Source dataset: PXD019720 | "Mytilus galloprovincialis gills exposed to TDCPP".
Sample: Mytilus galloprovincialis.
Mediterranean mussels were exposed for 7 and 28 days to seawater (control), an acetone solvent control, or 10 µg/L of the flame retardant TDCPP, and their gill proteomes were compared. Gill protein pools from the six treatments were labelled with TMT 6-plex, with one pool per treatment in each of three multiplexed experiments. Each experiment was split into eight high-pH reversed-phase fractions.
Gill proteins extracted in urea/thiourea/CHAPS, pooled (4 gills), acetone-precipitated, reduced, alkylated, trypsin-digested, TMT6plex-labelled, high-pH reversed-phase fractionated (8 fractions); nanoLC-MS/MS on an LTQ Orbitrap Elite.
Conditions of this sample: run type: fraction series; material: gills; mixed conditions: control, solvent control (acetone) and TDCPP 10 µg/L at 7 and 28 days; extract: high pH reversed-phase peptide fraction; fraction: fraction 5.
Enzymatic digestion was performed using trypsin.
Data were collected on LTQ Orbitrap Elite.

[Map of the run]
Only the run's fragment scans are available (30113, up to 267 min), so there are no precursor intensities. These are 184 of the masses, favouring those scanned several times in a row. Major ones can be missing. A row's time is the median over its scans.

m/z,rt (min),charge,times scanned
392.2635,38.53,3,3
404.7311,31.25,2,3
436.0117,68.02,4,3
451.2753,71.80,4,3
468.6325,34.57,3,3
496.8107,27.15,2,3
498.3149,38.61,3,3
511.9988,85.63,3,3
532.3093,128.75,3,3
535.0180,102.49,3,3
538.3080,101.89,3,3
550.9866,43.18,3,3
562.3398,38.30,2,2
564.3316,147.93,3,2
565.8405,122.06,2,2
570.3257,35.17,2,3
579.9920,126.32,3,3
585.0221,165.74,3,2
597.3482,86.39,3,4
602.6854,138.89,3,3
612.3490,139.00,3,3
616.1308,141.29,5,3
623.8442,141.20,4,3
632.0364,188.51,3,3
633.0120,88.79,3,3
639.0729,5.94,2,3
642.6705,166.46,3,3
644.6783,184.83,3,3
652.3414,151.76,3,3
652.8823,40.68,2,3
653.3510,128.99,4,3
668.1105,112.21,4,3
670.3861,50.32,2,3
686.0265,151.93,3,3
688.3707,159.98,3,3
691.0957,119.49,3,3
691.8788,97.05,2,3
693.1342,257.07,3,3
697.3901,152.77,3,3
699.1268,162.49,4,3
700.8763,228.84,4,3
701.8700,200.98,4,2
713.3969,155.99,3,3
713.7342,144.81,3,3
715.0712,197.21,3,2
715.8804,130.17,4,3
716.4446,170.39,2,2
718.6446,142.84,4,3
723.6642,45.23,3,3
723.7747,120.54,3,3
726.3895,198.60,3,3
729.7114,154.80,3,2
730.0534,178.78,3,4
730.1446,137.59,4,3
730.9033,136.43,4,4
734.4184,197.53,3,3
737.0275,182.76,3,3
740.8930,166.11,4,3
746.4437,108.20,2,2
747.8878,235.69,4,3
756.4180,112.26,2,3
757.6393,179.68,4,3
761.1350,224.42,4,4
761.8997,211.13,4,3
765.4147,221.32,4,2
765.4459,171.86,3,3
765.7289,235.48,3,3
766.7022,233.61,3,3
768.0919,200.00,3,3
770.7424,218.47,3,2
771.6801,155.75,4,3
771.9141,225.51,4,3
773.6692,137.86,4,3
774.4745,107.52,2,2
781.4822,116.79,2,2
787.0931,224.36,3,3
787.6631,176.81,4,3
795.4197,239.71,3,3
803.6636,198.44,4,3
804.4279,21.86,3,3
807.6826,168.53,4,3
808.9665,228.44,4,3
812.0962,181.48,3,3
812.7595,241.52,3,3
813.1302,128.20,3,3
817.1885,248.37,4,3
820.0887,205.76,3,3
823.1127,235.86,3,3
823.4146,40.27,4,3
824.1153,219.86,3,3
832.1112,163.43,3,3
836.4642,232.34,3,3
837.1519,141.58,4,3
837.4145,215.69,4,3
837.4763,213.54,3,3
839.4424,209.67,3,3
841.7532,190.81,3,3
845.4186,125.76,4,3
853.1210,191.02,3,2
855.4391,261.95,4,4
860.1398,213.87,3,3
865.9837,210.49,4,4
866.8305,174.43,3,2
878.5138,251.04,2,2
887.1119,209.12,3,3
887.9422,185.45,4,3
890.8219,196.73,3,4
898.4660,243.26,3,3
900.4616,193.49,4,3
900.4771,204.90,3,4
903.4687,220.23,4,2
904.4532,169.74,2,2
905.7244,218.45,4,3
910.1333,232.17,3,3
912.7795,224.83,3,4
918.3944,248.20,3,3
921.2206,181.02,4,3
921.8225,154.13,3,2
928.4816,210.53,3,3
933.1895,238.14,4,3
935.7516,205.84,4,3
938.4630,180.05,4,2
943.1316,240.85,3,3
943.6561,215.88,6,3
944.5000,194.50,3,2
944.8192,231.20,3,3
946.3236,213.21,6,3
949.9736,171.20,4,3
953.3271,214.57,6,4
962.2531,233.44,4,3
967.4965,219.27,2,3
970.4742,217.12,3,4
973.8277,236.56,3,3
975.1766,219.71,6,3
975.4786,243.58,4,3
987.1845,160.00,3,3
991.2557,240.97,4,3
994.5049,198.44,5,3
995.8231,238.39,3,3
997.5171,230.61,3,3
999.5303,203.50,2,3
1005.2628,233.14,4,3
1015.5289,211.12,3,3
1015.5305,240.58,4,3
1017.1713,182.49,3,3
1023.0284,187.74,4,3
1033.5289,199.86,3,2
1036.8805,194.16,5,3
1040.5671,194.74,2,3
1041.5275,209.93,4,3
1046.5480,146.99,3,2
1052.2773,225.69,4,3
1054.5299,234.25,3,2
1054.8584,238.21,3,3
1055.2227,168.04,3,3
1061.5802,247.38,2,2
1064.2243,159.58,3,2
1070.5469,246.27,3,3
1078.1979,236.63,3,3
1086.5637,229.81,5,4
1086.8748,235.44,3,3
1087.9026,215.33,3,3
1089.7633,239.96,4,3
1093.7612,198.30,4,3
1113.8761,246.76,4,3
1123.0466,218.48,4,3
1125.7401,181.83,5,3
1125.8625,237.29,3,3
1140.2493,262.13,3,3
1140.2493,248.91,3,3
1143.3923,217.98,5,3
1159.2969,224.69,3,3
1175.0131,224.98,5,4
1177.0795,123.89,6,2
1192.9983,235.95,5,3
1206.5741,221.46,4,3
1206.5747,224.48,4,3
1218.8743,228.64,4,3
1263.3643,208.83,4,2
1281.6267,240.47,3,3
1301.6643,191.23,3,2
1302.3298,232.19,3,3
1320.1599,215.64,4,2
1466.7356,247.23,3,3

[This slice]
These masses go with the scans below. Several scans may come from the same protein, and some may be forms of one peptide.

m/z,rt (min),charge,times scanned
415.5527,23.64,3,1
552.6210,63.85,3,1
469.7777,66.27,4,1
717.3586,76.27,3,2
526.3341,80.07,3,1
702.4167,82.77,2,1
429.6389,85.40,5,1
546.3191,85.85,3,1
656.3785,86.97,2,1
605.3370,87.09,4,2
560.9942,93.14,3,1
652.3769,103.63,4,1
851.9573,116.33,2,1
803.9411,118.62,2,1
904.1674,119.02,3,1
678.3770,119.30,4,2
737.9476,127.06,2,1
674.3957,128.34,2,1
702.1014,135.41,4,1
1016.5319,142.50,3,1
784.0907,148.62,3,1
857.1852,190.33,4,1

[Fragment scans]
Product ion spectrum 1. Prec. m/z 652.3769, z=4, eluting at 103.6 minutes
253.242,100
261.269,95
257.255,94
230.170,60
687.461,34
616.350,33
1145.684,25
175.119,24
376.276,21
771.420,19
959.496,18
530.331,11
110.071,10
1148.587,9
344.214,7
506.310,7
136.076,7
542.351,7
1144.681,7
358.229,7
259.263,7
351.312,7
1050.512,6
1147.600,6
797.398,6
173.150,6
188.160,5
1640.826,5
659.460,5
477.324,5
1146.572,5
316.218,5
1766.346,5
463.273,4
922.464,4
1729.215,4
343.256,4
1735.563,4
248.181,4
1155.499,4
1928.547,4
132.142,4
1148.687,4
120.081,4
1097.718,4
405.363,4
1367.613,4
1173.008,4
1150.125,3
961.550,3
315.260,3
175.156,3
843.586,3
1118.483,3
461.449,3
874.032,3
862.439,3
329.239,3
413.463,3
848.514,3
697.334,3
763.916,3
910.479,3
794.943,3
Peptide candidates:
- (+229.16)-QALNDAK(+229.16)K(+229.16)QNYDLLER, very likely, 90%
Source protein: Rootletin (MGAL_10B000947, A0A8B6DRF6)
Assignments:
136.076 → immonium Y
175.119 → y1
230.170 → tag ion
358.229 → b1
530.331 → y4
542.351 → b3
771.420 → b5
922.464 → y7
Further peaks fit a co-eluting peptide: (+229.16)-NPPGSDLFAR (2+), giving y4 506.310, b6 797.398, y8 862.439, b7 910.479, y9 959.496

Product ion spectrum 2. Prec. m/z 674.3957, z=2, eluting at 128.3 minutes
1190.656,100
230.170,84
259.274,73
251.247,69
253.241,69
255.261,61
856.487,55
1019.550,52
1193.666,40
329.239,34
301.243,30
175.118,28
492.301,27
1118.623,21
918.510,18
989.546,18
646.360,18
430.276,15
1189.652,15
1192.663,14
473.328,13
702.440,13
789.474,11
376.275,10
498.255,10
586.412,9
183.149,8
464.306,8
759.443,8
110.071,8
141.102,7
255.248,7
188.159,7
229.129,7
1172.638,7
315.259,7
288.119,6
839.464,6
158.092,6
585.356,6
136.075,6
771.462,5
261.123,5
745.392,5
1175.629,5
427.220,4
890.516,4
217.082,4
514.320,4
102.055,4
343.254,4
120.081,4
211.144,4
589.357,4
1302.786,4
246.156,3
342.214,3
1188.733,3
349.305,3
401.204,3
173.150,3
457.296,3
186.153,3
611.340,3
Peptide candidates:
- (+229.16)-VYPISEALAR, near certain, 99%
Source protein: Adenylate/nucleoside-diphosphate kinase (MGAL_10B006334, A0A8B6FU46)
Assignments:
102.055 → immonium E
136.075 → immonium Y
158.092 → y1-NH3
175.118 → y1
229.129 → y2-NH3
230.170 → tag ion
246.156 → y2
288.119 → SEA internal
301.243 → a1
329.239 → b1
342.214 → y3-NH3
401.204 → ISEA internal
427.220 → PISE internal
430.276 → y4
464.306 → a2
492.301 → b2
498.255 → PISEA internal
589.357 → b3
611.340 → PISEAL internal
702.440 → b4
759.443 → y7
771.462 → b5-H2O
789.474 → b5
839.464 → y8-NH3
856.487 → y8
890.516 → a6
918.510 → b6
989.546 → b7
1019.550 → y9

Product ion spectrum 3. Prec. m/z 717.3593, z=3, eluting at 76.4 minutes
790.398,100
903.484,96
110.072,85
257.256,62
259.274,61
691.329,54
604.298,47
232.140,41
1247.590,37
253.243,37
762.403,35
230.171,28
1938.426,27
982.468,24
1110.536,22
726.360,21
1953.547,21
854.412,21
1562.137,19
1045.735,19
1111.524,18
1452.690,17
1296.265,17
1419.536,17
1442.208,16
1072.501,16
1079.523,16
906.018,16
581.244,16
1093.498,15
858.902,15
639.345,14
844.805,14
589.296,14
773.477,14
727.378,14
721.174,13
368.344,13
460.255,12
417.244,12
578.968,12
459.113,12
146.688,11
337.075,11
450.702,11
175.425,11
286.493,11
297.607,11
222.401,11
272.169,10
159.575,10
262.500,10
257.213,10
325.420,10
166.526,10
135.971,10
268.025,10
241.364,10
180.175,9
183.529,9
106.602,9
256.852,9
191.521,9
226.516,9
Peptide candidates:
- (+229.16)-C(+57.02)VDSVLHQQQHEIDGR, near certain, 99%
Source protein: RNA-binding protein Musashi (MGAL_10B071074, A0A8B6E2E1)
Assignments:
110.072 → immonium H
230.171 → tag ion
232.140 → y2
460.255 → y4
589.296 → y5
604.298 → b3
691.329 → b4
726.360 → y6
762.403 → a5
790.398 → b5
854.412 → y7
903.484 → b6
982.468 → y8
1093.498 → y9-NH3
1110.536 → y9
1247.590 → y10

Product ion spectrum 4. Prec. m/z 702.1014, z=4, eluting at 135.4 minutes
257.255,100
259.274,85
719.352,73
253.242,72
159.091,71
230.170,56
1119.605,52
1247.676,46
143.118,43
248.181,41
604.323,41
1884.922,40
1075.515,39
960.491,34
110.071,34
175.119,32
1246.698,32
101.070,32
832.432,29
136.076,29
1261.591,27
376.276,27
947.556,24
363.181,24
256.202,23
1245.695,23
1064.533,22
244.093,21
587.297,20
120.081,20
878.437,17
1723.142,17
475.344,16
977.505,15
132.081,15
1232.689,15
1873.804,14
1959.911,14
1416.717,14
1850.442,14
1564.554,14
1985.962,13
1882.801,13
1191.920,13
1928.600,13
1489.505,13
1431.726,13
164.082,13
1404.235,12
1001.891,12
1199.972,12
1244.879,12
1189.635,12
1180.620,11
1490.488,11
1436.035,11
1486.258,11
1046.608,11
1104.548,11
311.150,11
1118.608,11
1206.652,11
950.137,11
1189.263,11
Peptide candidates:
- (+229.16)-YTEHSTVGLAQQWDQLDQLGMR, very likely, 90%
Source protein: Spectrin alpha (MGAL_10B045158, A0A8B6D810)
Assignments:
101.070 → immonium Q
110.071 → immonium H
136.076 → immonium Y
159.091 → immonium W
175.119 → y1
230.170 → tag ion
363.181 → y3
587.297 → y5-NH3
604.323 → y5
719.352 → y6
832.432 → y7
960.491 → y8
1075.515 → y9
1104.548 → b8
1261.591 → y10
1416.717 → b11

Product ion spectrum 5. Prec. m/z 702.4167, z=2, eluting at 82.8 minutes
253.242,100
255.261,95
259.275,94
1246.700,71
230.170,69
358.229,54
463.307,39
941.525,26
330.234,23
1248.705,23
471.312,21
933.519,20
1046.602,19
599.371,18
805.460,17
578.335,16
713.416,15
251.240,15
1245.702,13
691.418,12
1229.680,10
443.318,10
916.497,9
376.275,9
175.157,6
Peptide candidates:
- (+229.16)-QIQNLDSK(+229.16), near certain, 99%
Source protein: Rootletin (MGAL_10B000947, A0A8B6DRF6)
Assignments:
230.170 → tag ion
330.234 → a1
358.229 → b1
376.275 → y1
443.318 → a2
463.307 → y2
471.312 → b2
578.335 → y3
599.371 → b3
691.418 → y4
713.416 → b4
805.460 → y5
916.497 → y6-NH3
933.519 → y6
941.525 → b6
1046.602 → y7

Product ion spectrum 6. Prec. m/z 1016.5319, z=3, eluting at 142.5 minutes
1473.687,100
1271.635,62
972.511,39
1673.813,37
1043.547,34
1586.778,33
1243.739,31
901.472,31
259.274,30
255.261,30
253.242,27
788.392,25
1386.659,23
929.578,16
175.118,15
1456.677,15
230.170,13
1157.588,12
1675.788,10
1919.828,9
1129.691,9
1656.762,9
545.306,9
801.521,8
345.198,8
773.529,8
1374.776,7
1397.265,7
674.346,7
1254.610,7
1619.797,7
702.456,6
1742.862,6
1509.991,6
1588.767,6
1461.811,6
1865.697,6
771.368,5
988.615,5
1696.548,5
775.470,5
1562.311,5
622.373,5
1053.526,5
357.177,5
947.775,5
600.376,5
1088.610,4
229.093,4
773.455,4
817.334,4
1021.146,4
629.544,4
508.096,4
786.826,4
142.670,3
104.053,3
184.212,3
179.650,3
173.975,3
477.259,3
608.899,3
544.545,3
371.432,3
Peptide candidates:
- (+229.16)-DK(+229.16)VQSLNMSLSDNNAALNELQER, near certain, 99%
Source protein: Rootletin (MGAL_10B000947, A0A8B6DRF6)
Assignments:
104.053 → immonium M
175.118 → y1
229.093 → NN internal
230.170 → tag ion
345.198 → b1
357.177 → LNE internal
545.306 → y4
622.373 → b7²⁺
674.346 → y5
702.456 → b2
771.368 → y6-NH3
773.529 → a3
788.392 → y6
801.521 → b3
901.472 → y7
929.578 → b4
972.511 → y8
1043.547 → y9
1129.691 → b6
1157.588 → y10
1243.739 → b7
1254.610 → y11-NH3
1271.635 → y11
1374.776 → b8
1386.659 → y12
1456.677 → y13-NH3
1461.811 → b9
1473.687 → y13
1586.778 → y14
1656.762 → y15-NH3
1673.813 → y15

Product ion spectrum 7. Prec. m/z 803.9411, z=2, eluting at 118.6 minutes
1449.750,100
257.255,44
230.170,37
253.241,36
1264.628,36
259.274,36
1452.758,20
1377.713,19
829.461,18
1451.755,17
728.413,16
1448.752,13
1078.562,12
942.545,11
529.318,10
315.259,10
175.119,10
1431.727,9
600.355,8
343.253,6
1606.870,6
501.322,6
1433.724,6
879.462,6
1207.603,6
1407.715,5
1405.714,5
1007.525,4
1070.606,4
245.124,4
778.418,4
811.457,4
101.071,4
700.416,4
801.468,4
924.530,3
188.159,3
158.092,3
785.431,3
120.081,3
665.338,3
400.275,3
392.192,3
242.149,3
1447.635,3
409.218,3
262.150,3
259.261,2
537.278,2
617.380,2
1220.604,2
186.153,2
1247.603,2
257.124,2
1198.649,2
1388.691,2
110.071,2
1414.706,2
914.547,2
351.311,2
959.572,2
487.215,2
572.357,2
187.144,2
Peptide candidates:
- (+229.16)-LGEAQTLQQFSR, near certain, 99%
Source protein: Spectrin alpha (MGAL_10B045158, A0A8B6D810)
Assignments:
101.071 → immonium Q
120.081 → immonium F
158.092 → y1-NH3
175.119 → y1
230.170 → tag ion
245.124 → y2-NH3
262.150 → y2
315.259 → a1
343.253 → b1
392.192 → y3-NH3
400.275 → b2
409.218 → y3
501.322 → a3
529.318 → b3
537.278 → y4
572.357 → a4
600.355 → b4
665.338 → y5
700.416 → a5
728.413 → b5
778.418 → y6
801.468 → a6
811.457 → b6-H2O
829.461 → b6
879.462 → y7
914.547 → a7
924.530 → b7-H2O
942.545 → b7
1007.525 → y8
1070.606 → b8
1078.562 → y9
1207.603 → y10
1247.603 → y11-NH3
1264.628 → y11
1606.870 → precursor

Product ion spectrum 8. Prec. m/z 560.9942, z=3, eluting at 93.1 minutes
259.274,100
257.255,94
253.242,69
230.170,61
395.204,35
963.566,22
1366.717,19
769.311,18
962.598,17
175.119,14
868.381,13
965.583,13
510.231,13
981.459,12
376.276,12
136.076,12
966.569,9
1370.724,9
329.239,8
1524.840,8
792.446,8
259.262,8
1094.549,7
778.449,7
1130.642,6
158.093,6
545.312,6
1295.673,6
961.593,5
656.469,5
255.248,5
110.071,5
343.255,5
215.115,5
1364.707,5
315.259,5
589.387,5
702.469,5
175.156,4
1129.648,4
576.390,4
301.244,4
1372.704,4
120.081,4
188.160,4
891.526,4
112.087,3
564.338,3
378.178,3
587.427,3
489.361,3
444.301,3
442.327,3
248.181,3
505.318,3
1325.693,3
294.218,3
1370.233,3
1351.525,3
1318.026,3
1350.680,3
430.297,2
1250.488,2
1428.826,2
Peptide candidates:
- (+229.16)-K(+229.16)LLVGSDDYGR, near certain, 99%
Source protein: Spectrin alpha (MGAL_10B045158, A0A8B6D810)
Assignments:
112.087 → immonium R-NH3
136.076 → immonium Y
158.093 → y1-NH3
175.119 → y1
215.115 → y2-NH3
230.170 → tag ion
294.218 → b1²⁺
378.178 → y3-NH3
395.204 → y3
510.231 → y4
587.427 → b1
769.311 → y7
868.381 → y8
981.459 → y9
1094.549 → y10

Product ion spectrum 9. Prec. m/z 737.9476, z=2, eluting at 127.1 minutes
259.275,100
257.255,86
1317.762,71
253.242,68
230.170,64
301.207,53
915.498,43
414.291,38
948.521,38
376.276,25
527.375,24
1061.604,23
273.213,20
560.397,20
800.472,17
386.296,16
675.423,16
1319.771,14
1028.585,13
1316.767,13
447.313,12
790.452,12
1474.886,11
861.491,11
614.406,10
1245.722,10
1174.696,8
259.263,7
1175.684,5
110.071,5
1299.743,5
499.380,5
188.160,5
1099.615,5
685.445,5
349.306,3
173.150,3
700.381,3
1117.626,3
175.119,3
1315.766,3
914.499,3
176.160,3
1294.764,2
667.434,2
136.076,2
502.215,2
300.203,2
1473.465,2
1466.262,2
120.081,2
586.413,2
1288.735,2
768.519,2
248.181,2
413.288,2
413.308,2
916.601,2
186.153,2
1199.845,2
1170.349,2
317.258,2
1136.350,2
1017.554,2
Peptide candidates:
- (+229.16)-AIISADDLAK(+229.16), near certain, 99%
Source protein: Spectrin alpha (MGAL_10B045158, A0A8B6D810)
Assignments:
230.170 → tag ion
273.213 → a1
301.207 → b1
376.276 → y1
386.296 → a2
414.291 → b2
447.313 → y2
499.380 → a3
527.375 → b3
560.397 → y3
586.413 → a4
614.406 → b4
667.434 → b5-H2O
675.423 → y4
685.445 → b5
790.452 → y5
800.472 → b6
861.491 → y6
915.498 → b7
948.521 → y7
1028.585 → b8
1061.604 → y8
1099.615 → b9
1174.696 → y9
1474.886 → precursor

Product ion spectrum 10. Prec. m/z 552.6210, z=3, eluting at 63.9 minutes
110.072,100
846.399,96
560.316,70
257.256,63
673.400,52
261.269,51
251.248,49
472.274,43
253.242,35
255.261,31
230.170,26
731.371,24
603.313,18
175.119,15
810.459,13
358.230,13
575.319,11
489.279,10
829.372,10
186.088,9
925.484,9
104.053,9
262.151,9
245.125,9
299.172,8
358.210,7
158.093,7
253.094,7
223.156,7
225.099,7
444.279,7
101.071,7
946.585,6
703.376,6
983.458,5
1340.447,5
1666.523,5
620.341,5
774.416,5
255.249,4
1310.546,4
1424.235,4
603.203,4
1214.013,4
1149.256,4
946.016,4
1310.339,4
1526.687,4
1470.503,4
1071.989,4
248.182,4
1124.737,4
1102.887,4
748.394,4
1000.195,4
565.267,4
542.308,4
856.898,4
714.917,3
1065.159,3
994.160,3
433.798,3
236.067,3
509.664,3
Peptide candidates:
- (+229.16)-QNMQDHIANISR, near certain, 99%
Source protein: Rootletin (MGAL_10B000947, A0A8B6DRF6)
Assignments:
101.071 → immonium Q
104.053 → immonium M
110.072 → immonium H
158.093 → y1-NH3
175.119 → y1
186.088 → AN internal
225.099 → DH-CO internal
230.170 → tag ion
245.125 → y2-NH3
253.094 → DH internal
262.151 → y2
299.172 → IAN internal
358.210 → y3-NH3
358.230 → b1
444.279 → a2
472.274 → b2
489.279 → y4
542.308 → y5-H2O
560.316 → y5
575.319 → a3
603.313 → b3
673.400 → y6
703.376 → a4
731.371 → b4
810.459 → y7
829.372 → b5-NH3
846.399 → b5
925.484 → y8
983.458 → b6

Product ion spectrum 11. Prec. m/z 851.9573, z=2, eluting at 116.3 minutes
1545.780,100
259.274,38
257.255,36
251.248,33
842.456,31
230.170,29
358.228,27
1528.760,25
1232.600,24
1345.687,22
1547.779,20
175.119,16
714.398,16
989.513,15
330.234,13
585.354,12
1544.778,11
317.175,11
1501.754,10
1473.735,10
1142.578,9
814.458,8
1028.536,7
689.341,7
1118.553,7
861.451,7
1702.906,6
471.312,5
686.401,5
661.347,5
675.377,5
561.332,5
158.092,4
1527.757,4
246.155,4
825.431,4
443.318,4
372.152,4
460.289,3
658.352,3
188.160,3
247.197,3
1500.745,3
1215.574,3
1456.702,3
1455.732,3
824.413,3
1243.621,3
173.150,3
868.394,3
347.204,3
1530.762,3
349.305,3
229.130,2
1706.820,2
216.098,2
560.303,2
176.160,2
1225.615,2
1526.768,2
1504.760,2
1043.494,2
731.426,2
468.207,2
Peptide candidates:
- (+229.16)-QINEQWNTLTAR, near certain, 99%
Source protein: Spectrin alpha (MGAL_10B045158, A0A8B6D810)
Assignments:
158.092 → y1-NH3
175.119 → y1
229.130 → y2-NH3
230.170 → tag ion
246.155 → y2
330.234 → a1
347.204 → y3
358.228 → b1
372.152 → NEQ internal
443.318 → a2
460.289 → y4
471.312 → b2
561.332 → y5
585.354 → b3
658.352 → y6-NH3
675.377 → y6
686.401 → a4
714.398 → b4
814.458 → a5
825.431 → b5-NH3
842.456 → b5
861.451 → y7
989.513 → y8
1028.536 → b6
1118.553 → y9
1142.578 → b7
1215.574 → y10-NH3
1225.615 → b8-H2O
1232.600 → y10
1243.621 → b8
1345.687 → y11
1702.906 → precursor

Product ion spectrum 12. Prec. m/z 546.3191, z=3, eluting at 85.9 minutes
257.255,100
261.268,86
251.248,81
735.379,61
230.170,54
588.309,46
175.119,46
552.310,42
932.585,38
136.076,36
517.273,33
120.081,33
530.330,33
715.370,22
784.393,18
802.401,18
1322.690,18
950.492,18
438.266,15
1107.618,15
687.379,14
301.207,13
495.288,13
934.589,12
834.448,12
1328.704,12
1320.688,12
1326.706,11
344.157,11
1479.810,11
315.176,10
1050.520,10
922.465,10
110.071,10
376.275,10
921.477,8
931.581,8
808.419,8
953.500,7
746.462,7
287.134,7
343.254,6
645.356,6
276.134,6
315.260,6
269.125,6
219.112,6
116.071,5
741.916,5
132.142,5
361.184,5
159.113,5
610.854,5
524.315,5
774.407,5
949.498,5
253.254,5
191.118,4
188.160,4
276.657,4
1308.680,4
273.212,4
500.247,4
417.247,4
Against scan 1, this peptide measures about 969.54 Da lighter. Recurring here: scan 1's y1, y4 and y7.
Peptide candidates:
- (+229.16)-K(+229.16)QNYDLLER, near certain, 99%
Source protein: Rootletin (MGAL_10B000947, A0A8B6DRF6)
Assignments:
136.076 → immonium Y
175.119 → y1
230.170 → tag ion
287.134 → y2-NH3
417.247 → y3
530.330 → y4
610.854 → b6²⁺
645.356 → y5
808.419 → y6
922.465 → y7
1050.520 → y8
1107.618 → b5

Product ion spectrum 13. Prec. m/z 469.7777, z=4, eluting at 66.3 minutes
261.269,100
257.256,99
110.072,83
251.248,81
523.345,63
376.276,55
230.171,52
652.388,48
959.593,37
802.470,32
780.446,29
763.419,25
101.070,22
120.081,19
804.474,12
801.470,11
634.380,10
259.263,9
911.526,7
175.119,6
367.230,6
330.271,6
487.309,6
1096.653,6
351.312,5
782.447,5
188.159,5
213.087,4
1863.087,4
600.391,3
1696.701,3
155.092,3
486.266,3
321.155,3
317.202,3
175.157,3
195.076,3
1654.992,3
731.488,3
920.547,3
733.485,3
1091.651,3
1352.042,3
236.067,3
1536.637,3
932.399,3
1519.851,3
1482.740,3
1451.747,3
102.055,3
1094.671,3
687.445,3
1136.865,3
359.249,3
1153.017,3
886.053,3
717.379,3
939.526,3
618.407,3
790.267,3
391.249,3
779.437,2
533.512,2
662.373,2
Peptide candidates:
- (+229.16)-SGK(+229.16)LDHQEFK(+229.16), near certain, 99%
Source protein: Spectrin alpha (MGAL_10B045158, A0A8B6D810)
Assignments:
101.070 → immonium Q
102.055 → immonium E
110.072 → immonium H
120.081 → immonium F
230.171 → tag ion
317.202 → b1
359.249 → y1-NH3
376.276 → y1
523.345 → y2
634.380 → y3-H2O
652.388 → y3
731.488 → b3
763.419 → y4-NH3
780.446 → y4
959.593 → b5
1096.653 → b6

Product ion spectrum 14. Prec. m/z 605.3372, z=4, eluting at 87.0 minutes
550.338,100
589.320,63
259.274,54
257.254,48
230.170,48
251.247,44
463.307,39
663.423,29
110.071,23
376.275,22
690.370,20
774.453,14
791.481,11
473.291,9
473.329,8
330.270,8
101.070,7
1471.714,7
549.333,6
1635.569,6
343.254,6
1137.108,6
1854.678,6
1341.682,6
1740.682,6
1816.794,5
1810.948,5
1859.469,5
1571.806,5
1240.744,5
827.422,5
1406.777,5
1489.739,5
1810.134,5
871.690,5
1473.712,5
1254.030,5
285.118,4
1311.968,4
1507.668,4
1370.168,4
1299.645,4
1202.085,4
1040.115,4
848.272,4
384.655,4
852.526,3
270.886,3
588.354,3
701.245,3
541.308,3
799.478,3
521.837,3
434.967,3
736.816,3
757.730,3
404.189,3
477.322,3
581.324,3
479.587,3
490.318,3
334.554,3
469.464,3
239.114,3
Peptide candidates:
- (+229.16)-LMDTHK(+229.16)DQAEQISSK(+229.16), near certain, 99%
Source protein: Spectrin alpha (MGAL_10B045158, A0A8B6D810)
Assignments:
101.070 → immonium Q
110.071 → immonium H
230.170 → tag ion
239.114 → TH internal
343.254 → b1
376.275 → y1
463.307 → y2
473.291 → K(+229.16)D internal
550.338 → y3
589.320 → b3
663.423 → y4
690.370 → b4
774.453 → y5-NH3
791.481 → y5
827.422 → b5

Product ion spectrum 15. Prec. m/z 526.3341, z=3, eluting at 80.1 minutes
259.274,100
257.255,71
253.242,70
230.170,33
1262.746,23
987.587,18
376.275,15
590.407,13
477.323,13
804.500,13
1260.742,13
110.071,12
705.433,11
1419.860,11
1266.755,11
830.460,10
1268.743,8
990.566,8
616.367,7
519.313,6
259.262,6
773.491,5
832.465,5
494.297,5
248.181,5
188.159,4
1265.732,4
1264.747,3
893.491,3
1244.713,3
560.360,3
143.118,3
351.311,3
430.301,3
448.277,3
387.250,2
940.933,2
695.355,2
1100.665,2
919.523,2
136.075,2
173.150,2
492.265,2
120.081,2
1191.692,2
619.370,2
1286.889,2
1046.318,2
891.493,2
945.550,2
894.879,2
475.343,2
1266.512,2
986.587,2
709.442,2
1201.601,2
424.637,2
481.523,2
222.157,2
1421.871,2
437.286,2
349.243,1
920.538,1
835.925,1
Peptide candidates:
- (+229.16)-K(+229.16)ADVDITK(+229.16), near certain, 99%
Source protein: Small ribosomal subunit protein uS13 (MGAL_10B015393, A0A8B6G0N3)
Assignments:
230.170 → tag ion
376.275 → y1
387.250 → b3²⁺
477.323 → y2
494.297 → b5²⁺
590.407 → y3
705.433 → y4
773.491 → b3
804.500 → y5
919.523 → y6
987.587 → b5
990.566 → y7
1100.665 → b6

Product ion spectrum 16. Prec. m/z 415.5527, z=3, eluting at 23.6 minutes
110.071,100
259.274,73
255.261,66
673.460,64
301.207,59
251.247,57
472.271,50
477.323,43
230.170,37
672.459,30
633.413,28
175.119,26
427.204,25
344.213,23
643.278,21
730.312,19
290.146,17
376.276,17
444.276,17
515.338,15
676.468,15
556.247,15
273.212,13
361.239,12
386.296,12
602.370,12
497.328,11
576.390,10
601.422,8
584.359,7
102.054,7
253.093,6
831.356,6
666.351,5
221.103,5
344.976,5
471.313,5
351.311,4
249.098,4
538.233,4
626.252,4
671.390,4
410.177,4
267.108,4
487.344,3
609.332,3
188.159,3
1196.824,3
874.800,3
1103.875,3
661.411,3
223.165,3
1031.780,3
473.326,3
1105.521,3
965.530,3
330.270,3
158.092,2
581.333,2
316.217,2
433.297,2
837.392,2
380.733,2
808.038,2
Peptide candidates:
- (+229.16)-ALTSSEHDR, near certain, 99%
Source protein: Rootletin (MGAL_10B000947, A0A8B6DRF6)
Assignments:
102.054 → immonium E
110.071 → immonium H
158.092 → y1-NH3
175.119 → y1
230.170 → tag ion
273.212 → a1
290.146 → y2
301.207 → b1
386.296 → a2
410.177 → y3-NH3
427.204 → y3
487.344 → a3
497.328 → b3-H2O
515.338 → b3
538.233 → y4-H2O
556.247 → y4
584.359 → b4-H2O
602.370 → b4
626.252 → y5-NH3
643.278 → y5
671.390 → b5-H2O
730.312 → y6
831.356 → y7
Further peaks fit a co-eluting peptide: (+229.16)-NQHGVTK(+229.16) (3+), giving y1 376.276, b2 472.271, y2 477.323, y3 576.390, b3 609.332, y4 633.413, b4 666.351

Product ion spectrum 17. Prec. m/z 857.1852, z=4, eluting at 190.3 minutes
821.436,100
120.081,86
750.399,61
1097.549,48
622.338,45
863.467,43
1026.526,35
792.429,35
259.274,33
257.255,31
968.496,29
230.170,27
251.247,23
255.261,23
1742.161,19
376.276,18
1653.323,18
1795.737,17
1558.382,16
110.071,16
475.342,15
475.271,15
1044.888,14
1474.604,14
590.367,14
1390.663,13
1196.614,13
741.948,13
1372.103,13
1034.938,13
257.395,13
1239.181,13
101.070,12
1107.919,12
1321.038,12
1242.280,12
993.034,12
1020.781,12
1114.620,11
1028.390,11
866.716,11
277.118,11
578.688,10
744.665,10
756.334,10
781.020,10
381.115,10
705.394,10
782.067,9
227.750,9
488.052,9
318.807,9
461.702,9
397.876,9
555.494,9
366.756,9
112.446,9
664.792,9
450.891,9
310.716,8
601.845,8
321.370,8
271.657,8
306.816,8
Peptide candidates:
- (+229.16)-SGTFQAFEVFGQQLLHNEHYASDDVK(+229.16), near certain, 99%
Source protein: Spectrin alpha (MGAL_10B045158, A0A8B6D810)
Assignments:
101.070 → immonium Q
110.071 → immonium H
120.081 → immonium F
230.170 → tag ion
277.118 → FE internal
376.276 → y1
475.271 → b3
475.342 → y2
590.367 → y3
622.338 → b4
705.394 → y4
750.399 → b5
792.429 → y5
821.436 → b6
863.467 → y6
968.496 → b7
1026.526 → y7
1097.549 → b8
1196.614 → b9

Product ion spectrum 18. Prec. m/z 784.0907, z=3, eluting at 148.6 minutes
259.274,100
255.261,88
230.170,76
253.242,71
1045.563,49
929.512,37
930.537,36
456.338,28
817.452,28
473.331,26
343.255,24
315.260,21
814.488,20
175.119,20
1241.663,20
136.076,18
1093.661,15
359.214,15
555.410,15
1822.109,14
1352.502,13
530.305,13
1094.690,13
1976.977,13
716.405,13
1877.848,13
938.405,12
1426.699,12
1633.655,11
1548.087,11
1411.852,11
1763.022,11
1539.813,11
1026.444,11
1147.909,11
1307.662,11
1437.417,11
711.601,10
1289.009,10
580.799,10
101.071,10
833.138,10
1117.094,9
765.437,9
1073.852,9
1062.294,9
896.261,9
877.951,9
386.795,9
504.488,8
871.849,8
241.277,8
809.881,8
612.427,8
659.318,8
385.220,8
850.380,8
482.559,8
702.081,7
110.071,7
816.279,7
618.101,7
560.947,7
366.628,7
Peptide candidates:
- (+229.16)-LLVGSDDYGRDLTSVQNLR, near certain, 99%
Source protein: Spectrin alpha (MGAL_10B045158, A0A8B6D810)
Assignments:
101.071 → immonium Q
136.076 → immonium Y
175.119 → y1
230.170 → tag ion
315.260 → a1
343.255 → b1
385.220 → y3-NH3
456.338 → b2
530.305 → y4
555.410 → b3
612.427 → b4
716.405 → y6
814.488 → b6
817.452 → y7
929.512 → b7
930.537 → y8
1045.563 → y9
1241.663 → y11-NH3

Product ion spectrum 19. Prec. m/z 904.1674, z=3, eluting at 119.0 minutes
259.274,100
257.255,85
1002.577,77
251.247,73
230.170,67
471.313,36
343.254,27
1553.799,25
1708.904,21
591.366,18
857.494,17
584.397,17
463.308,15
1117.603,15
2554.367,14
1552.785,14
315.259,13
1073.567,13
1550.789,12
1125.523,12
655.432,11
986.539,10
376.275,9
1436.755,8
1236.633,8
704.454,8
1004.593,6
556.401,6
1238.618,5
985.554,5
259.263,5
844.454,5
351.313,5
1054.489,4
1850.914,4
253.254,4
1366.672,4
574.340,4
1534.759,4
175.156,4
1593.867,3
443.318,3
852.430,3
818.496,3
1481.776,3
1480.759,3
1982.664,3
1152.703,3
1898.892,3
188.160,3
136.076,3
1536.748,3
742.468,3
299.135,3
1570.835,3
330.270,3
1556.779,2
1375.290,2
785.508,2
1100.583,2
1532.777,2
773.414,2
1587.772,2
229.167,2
Peptide candidates:
- (+229.16)-LQIASDESYK(+229.16)DPSNIQSK(+229.16), near certain, 99%
Source protein: Spectrin alpha (MGAL_10B045158, A0A8B6D810)
Assignments:
136.076 → immonium Y
230.170 → tag ion
299.135 → PSN internal
315.259 → a1
343.254 → b1
376.275 → y1
443.318 → a2
463.308 → y2
471.313 → b2
556.401 → a3
574.340 → y3-NH3
584.397 → b3
591.366 → y3
655.432 → b4
704.454 → y4
742.468 → b5
818.496 → y5
857.494 → b6
985.554 → y7-NH3
986.539 → b7
1002.577 → y7
1073.567 → b8
1100.583 → y8-NH3
1117.603 → y8
1236.633 → b9
1708.904 → b11

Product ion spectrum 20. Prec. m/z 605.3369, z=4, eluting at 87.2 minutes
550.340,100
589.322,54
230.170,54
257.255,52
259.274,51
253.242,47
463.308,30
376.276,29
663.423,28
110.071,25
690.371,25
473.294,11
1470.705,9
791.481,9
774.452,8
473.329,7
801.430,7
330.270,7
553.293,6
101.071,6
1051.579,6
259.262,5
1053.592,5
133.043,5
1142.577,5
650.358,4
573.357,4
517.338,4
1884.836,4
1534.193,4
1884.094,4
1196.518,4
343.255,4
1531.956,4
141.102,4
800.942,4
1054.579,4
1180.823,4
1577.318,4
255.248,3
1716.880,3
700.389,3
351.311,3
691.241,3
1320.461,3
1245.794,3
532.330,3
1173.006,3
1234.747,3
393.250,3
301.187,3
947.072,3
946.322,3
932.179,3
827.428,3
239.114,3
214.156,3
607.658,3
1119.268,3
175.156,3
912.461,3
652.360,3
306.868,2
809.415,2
The same precursor as scan 14 and at about the same time. Recurring here: scan 14's b3, b4, b5, y1, y2, y3, y4 and y5.
Peptide candidates:
- (+229.16)-LMDTHK(+229.16)DQAEQISSK(+229.16), near certain, 99%
Source protein: Spectrin alpha (MGAL_10B045158, A0A8B6D810)
Assignments:
101.071 → immonium Q
110.071 → immonium H
230.170 → tag ion
239.114 → TH internal
343.255 → b1
376.276 → y1
463.308 → y2
473.294 → K(+229.16)D internal
532.330 → y3-H2O
550.340 → y3
589.322 → b3
650.358 → b7²⁺
663.423 → y4
690.371 → b4
774.452 → y5-NH3
791.481 → y5
809.415 → b5-H2O
827.428 → b5

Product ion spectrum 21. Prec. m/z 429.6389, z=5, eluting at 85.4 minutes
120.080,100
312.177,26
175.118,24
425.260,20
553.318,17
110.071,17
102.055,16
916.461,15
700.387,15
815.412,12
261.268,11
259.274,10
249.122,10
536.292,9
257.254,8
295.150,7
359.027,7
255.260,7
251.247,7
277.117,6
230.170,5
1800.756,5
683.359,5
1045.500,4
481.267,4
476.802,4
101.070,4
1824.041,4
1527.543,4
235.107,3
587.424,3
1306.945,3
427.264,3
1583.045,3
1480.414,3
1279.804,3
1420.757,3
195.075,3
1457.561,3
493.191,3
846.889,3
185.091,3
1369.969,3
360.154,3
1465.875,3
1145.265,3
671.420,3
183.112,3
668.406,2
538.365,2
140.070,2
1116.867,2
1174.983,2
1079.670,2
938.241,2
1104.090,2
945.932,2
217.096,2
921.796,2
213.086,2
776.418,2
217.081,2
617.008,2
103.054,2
Peptide candidates:
- (+229.16)-K(+229.16)HEVFETDFQIHR, near certain, 99%
Source protein: Spectrin alpha (MGAL_10B045158, A0A8B6D810)
Assignments:
101.070 → immonium Q
102.055 → immonium E
110.071 → immonium H
120.080 → immonium F
175.118 → y1
217.081 → TD internal
230.170 → tag ion
249.122 → FE-CO internal
277.117 → FE internal
295.150 → y2-NH3
312.177 → y2
425.260 → y3
427.264 → b3²⁺
476.802 → b4²⁺
493.191 → FETD internal
536.292 → y4-NH3
553.318 → y4
587.424 → b1
683.359 → y5-NH3
700.387 → y5
815.412 → y6
916.461 → y7
1045.500 → y8

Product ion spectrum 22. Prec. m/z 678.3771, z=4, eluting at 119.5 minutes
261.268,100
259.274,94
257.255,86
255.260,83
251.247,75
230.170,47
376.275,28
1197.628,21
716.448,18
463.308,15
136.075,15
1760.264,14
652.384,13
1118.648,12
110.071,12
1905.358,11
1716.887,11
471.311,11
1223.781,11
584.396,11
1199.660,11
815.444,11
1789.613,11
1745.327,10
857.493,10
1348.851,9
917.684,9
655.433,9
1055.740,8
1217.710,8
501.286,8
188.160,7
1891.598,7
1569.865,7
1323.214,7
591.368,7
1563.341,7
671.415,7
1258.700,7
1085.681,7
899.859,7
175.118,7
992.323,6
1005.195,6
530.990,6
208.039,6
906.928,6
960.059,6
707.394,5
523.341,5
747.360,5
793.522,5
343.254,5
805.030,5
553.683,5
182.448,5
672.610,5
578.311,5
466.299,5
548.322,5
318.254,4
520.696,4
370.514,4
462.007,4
Same neutral mass as scan 19, in a different charge state and at about the same time. The peaks in common include that scan's b1, b2, b3, b4, b6, y1, y2 and y3.
Peptide candidates:
- (+229.16)-LQIASDESYK(+229.16)DPSNIQSK(+229.16), very likely, 90%
Source protein: Spectrin alpha (MGAL_10B045158, A0A8B6D810)
Assignments:
136.075 → immonium Y
230.170 → tag ion
343.254 → b1
376.275 → y1
463.308 → y2
471.311 → b2
584.396 → b3
591.368 → y3
655.433 → b4
857.493 → b6

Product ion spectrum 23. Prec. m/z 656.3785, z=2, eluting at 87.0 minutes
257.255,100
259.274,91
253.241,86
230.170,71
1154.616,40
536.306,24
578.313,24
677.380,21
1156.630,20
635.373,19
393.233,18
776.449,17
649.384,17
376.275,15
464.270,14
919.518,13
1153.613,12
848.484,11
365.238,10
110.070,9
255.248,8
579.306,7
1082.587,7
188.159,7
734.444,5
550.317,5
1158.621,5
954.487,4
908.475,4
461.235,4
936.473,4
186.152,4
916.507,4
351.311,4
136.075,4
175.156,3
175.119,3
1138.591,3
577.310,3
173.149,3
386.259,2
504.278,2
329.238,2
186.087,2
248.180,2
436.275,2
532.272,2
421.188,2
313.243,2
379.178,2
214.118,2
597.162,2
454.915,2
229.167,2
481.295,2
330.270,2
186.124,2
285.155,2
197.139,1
Peptide candidates:
- (+229.16)-YANVVC(+57.02)K(+229.16), near certain, 99%
Source protein: Small ribosomal subunit protein uS13 (MGAL_10B015393, A0A8B6G0N3)
Assignments:
136.075 → immonium Y
230.170 → tag ion
285.155 → ANV internal
365.238 → a1
376.275 → y1
393.233 → b1
436.275 → a2
464.270 → b2
536.306 → y2
550.317 → a3
578.313 → b3
635.373 → y3
649.384 → a4
677.380 → b4
734.444 → y4
776.449 → b5
848.484 → y5
919.518 → y6
936.473 → b6

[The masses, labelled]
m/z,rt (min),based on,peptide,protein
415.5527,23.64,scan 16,(+229.16)-ALTSSEHDR,Rootletin (A0A8B6DRF6)
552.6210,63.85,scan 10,(+229.16)-QNMQDHIANISR,Rootletin (A0A8B6DRF6)
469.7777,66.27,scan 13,(+229.16)-SGK(+229.16)LDHQEFK(+229.16),Spectrin alpha (A0A8B6D810)
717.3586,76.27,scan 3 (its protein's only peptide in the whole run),(+229.16)-C(+57.02)VDSVLHQQQHEIDGR,RNA-binding protein Musashi (A0A8B6E2E1) (rests on one peptide)
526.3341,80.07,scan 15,(+229.16)-K(+229.16)ADVDITK(+229.16),Small ribosomal subunit protein uS13 (A0A8B6G0N3)
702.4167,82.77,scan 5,(+229.16)-QIQNLDSK(+229.16),Rootletin (A0A8B6DRF6)
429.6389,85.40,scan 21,(+229.16)-K(+229.16)HEVFETDFQIHR,Spectrin alpha (A0A8B6D810)
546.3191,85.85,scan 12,(+229.16)-K(+229.16)QNYDLLER,Rootletin (A0A8B6DRF6)
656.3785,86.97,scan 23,(+229.16)-YANVVC(+57.02)K(+229.16),Small ribosomal subunit protein uS13 (A0A8B6G0N3)
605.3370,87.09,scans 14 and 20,(+229.16)-LMDTHK(+229.16)DQAEQISSK(+229.16),Spectrin alpha (A0A8B6D810)
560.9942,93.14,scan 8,(+229.16)-K(+229.16)LLVGSDDYGR,Spectrin alpha (A0A8B6D810)
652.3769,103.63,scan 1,(+229.16)-QALNDAK(+229.16)K(+229.16)QNYDLLER,Rootletin (A0A8B6DRF6)
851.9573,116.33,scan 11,(+229.16)-QINEQWNTLTAR,Spectrin alpha (A0A8B6D810)
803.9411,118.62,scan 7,(+229.16)-LGEAQTLQQFSR,Spectrin alpha (A0A8B6D810)
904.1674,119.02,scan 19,(+229.16)-LQIASDESYK(+229.16)DPSNIQSK(+229.16),Spectrin alpha (A0A8B6D810)
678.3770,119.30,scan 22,(+229.16)-LQIASDESYK(+229.16)DPSNIQSK(+229.16),Spectrin alpha (A0A8B6D810)
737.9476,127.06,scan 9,(+229.16)-AIISADDLAK(+229.16),Spectrin alpha (A0A8B6D810)
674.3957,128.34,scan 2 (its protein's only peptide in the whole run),(+229.16)-VYPISEALAR,Adenylate/nucleoside-diphosphate kinase (A0A8B6FU46) (rests on one peptide)
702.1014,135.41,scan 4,(+229.16)-YTEHSTVGLAQQWDQLDQLGMR,Spectrin alpha (A0A8B6D810)
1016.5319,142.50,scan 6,(+229.16)-DK(+229.16)VQSLNMSLSDNNAALNELQER,Rootletin (A0A8B6DRF6)
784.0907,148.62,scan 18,(+229.16)-LLVGSDDYGRDLTSVQNLR,Spectrin alpha (A0A8B6D810)
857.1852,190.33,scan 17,(+229.16)-SGTFQAFEVFGQQLLHNEHYASDDVK(+229.16),Spectrin alpha (A0A8B6D810)

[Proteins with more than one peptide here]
- Scans 1, 5, 6, 10, 12 and 16: 6 peptides of Rootletin (MGAL_10B000947, A0A8B6DRF6). These scans cover residues 21-28, 55-77, 84-92, 104-119 and 170-181 of its 210 residues.
- Scans 4, 7, 8, 9, 11, 13, 14, 17, 18, 19, 20, 21 and 22: 11 peptides of Spectrin alpha (MGAL_10B045158, A0A8B6D810). These scans cover residues 324-338, 385-394, 1275-1286, 1351-1376, 1504-1515, 1528-1545, 1741-1760, 1868-1880, 2233-2254 and 2291-2300 of its 2423 residues.
- Scans 15 and 23: 2 peptides of Small ribosomal subunit protein uS13 (MGAL_10B015393, A0A8B6G0N3). These scans cover residues 40-54 of its 423 residues.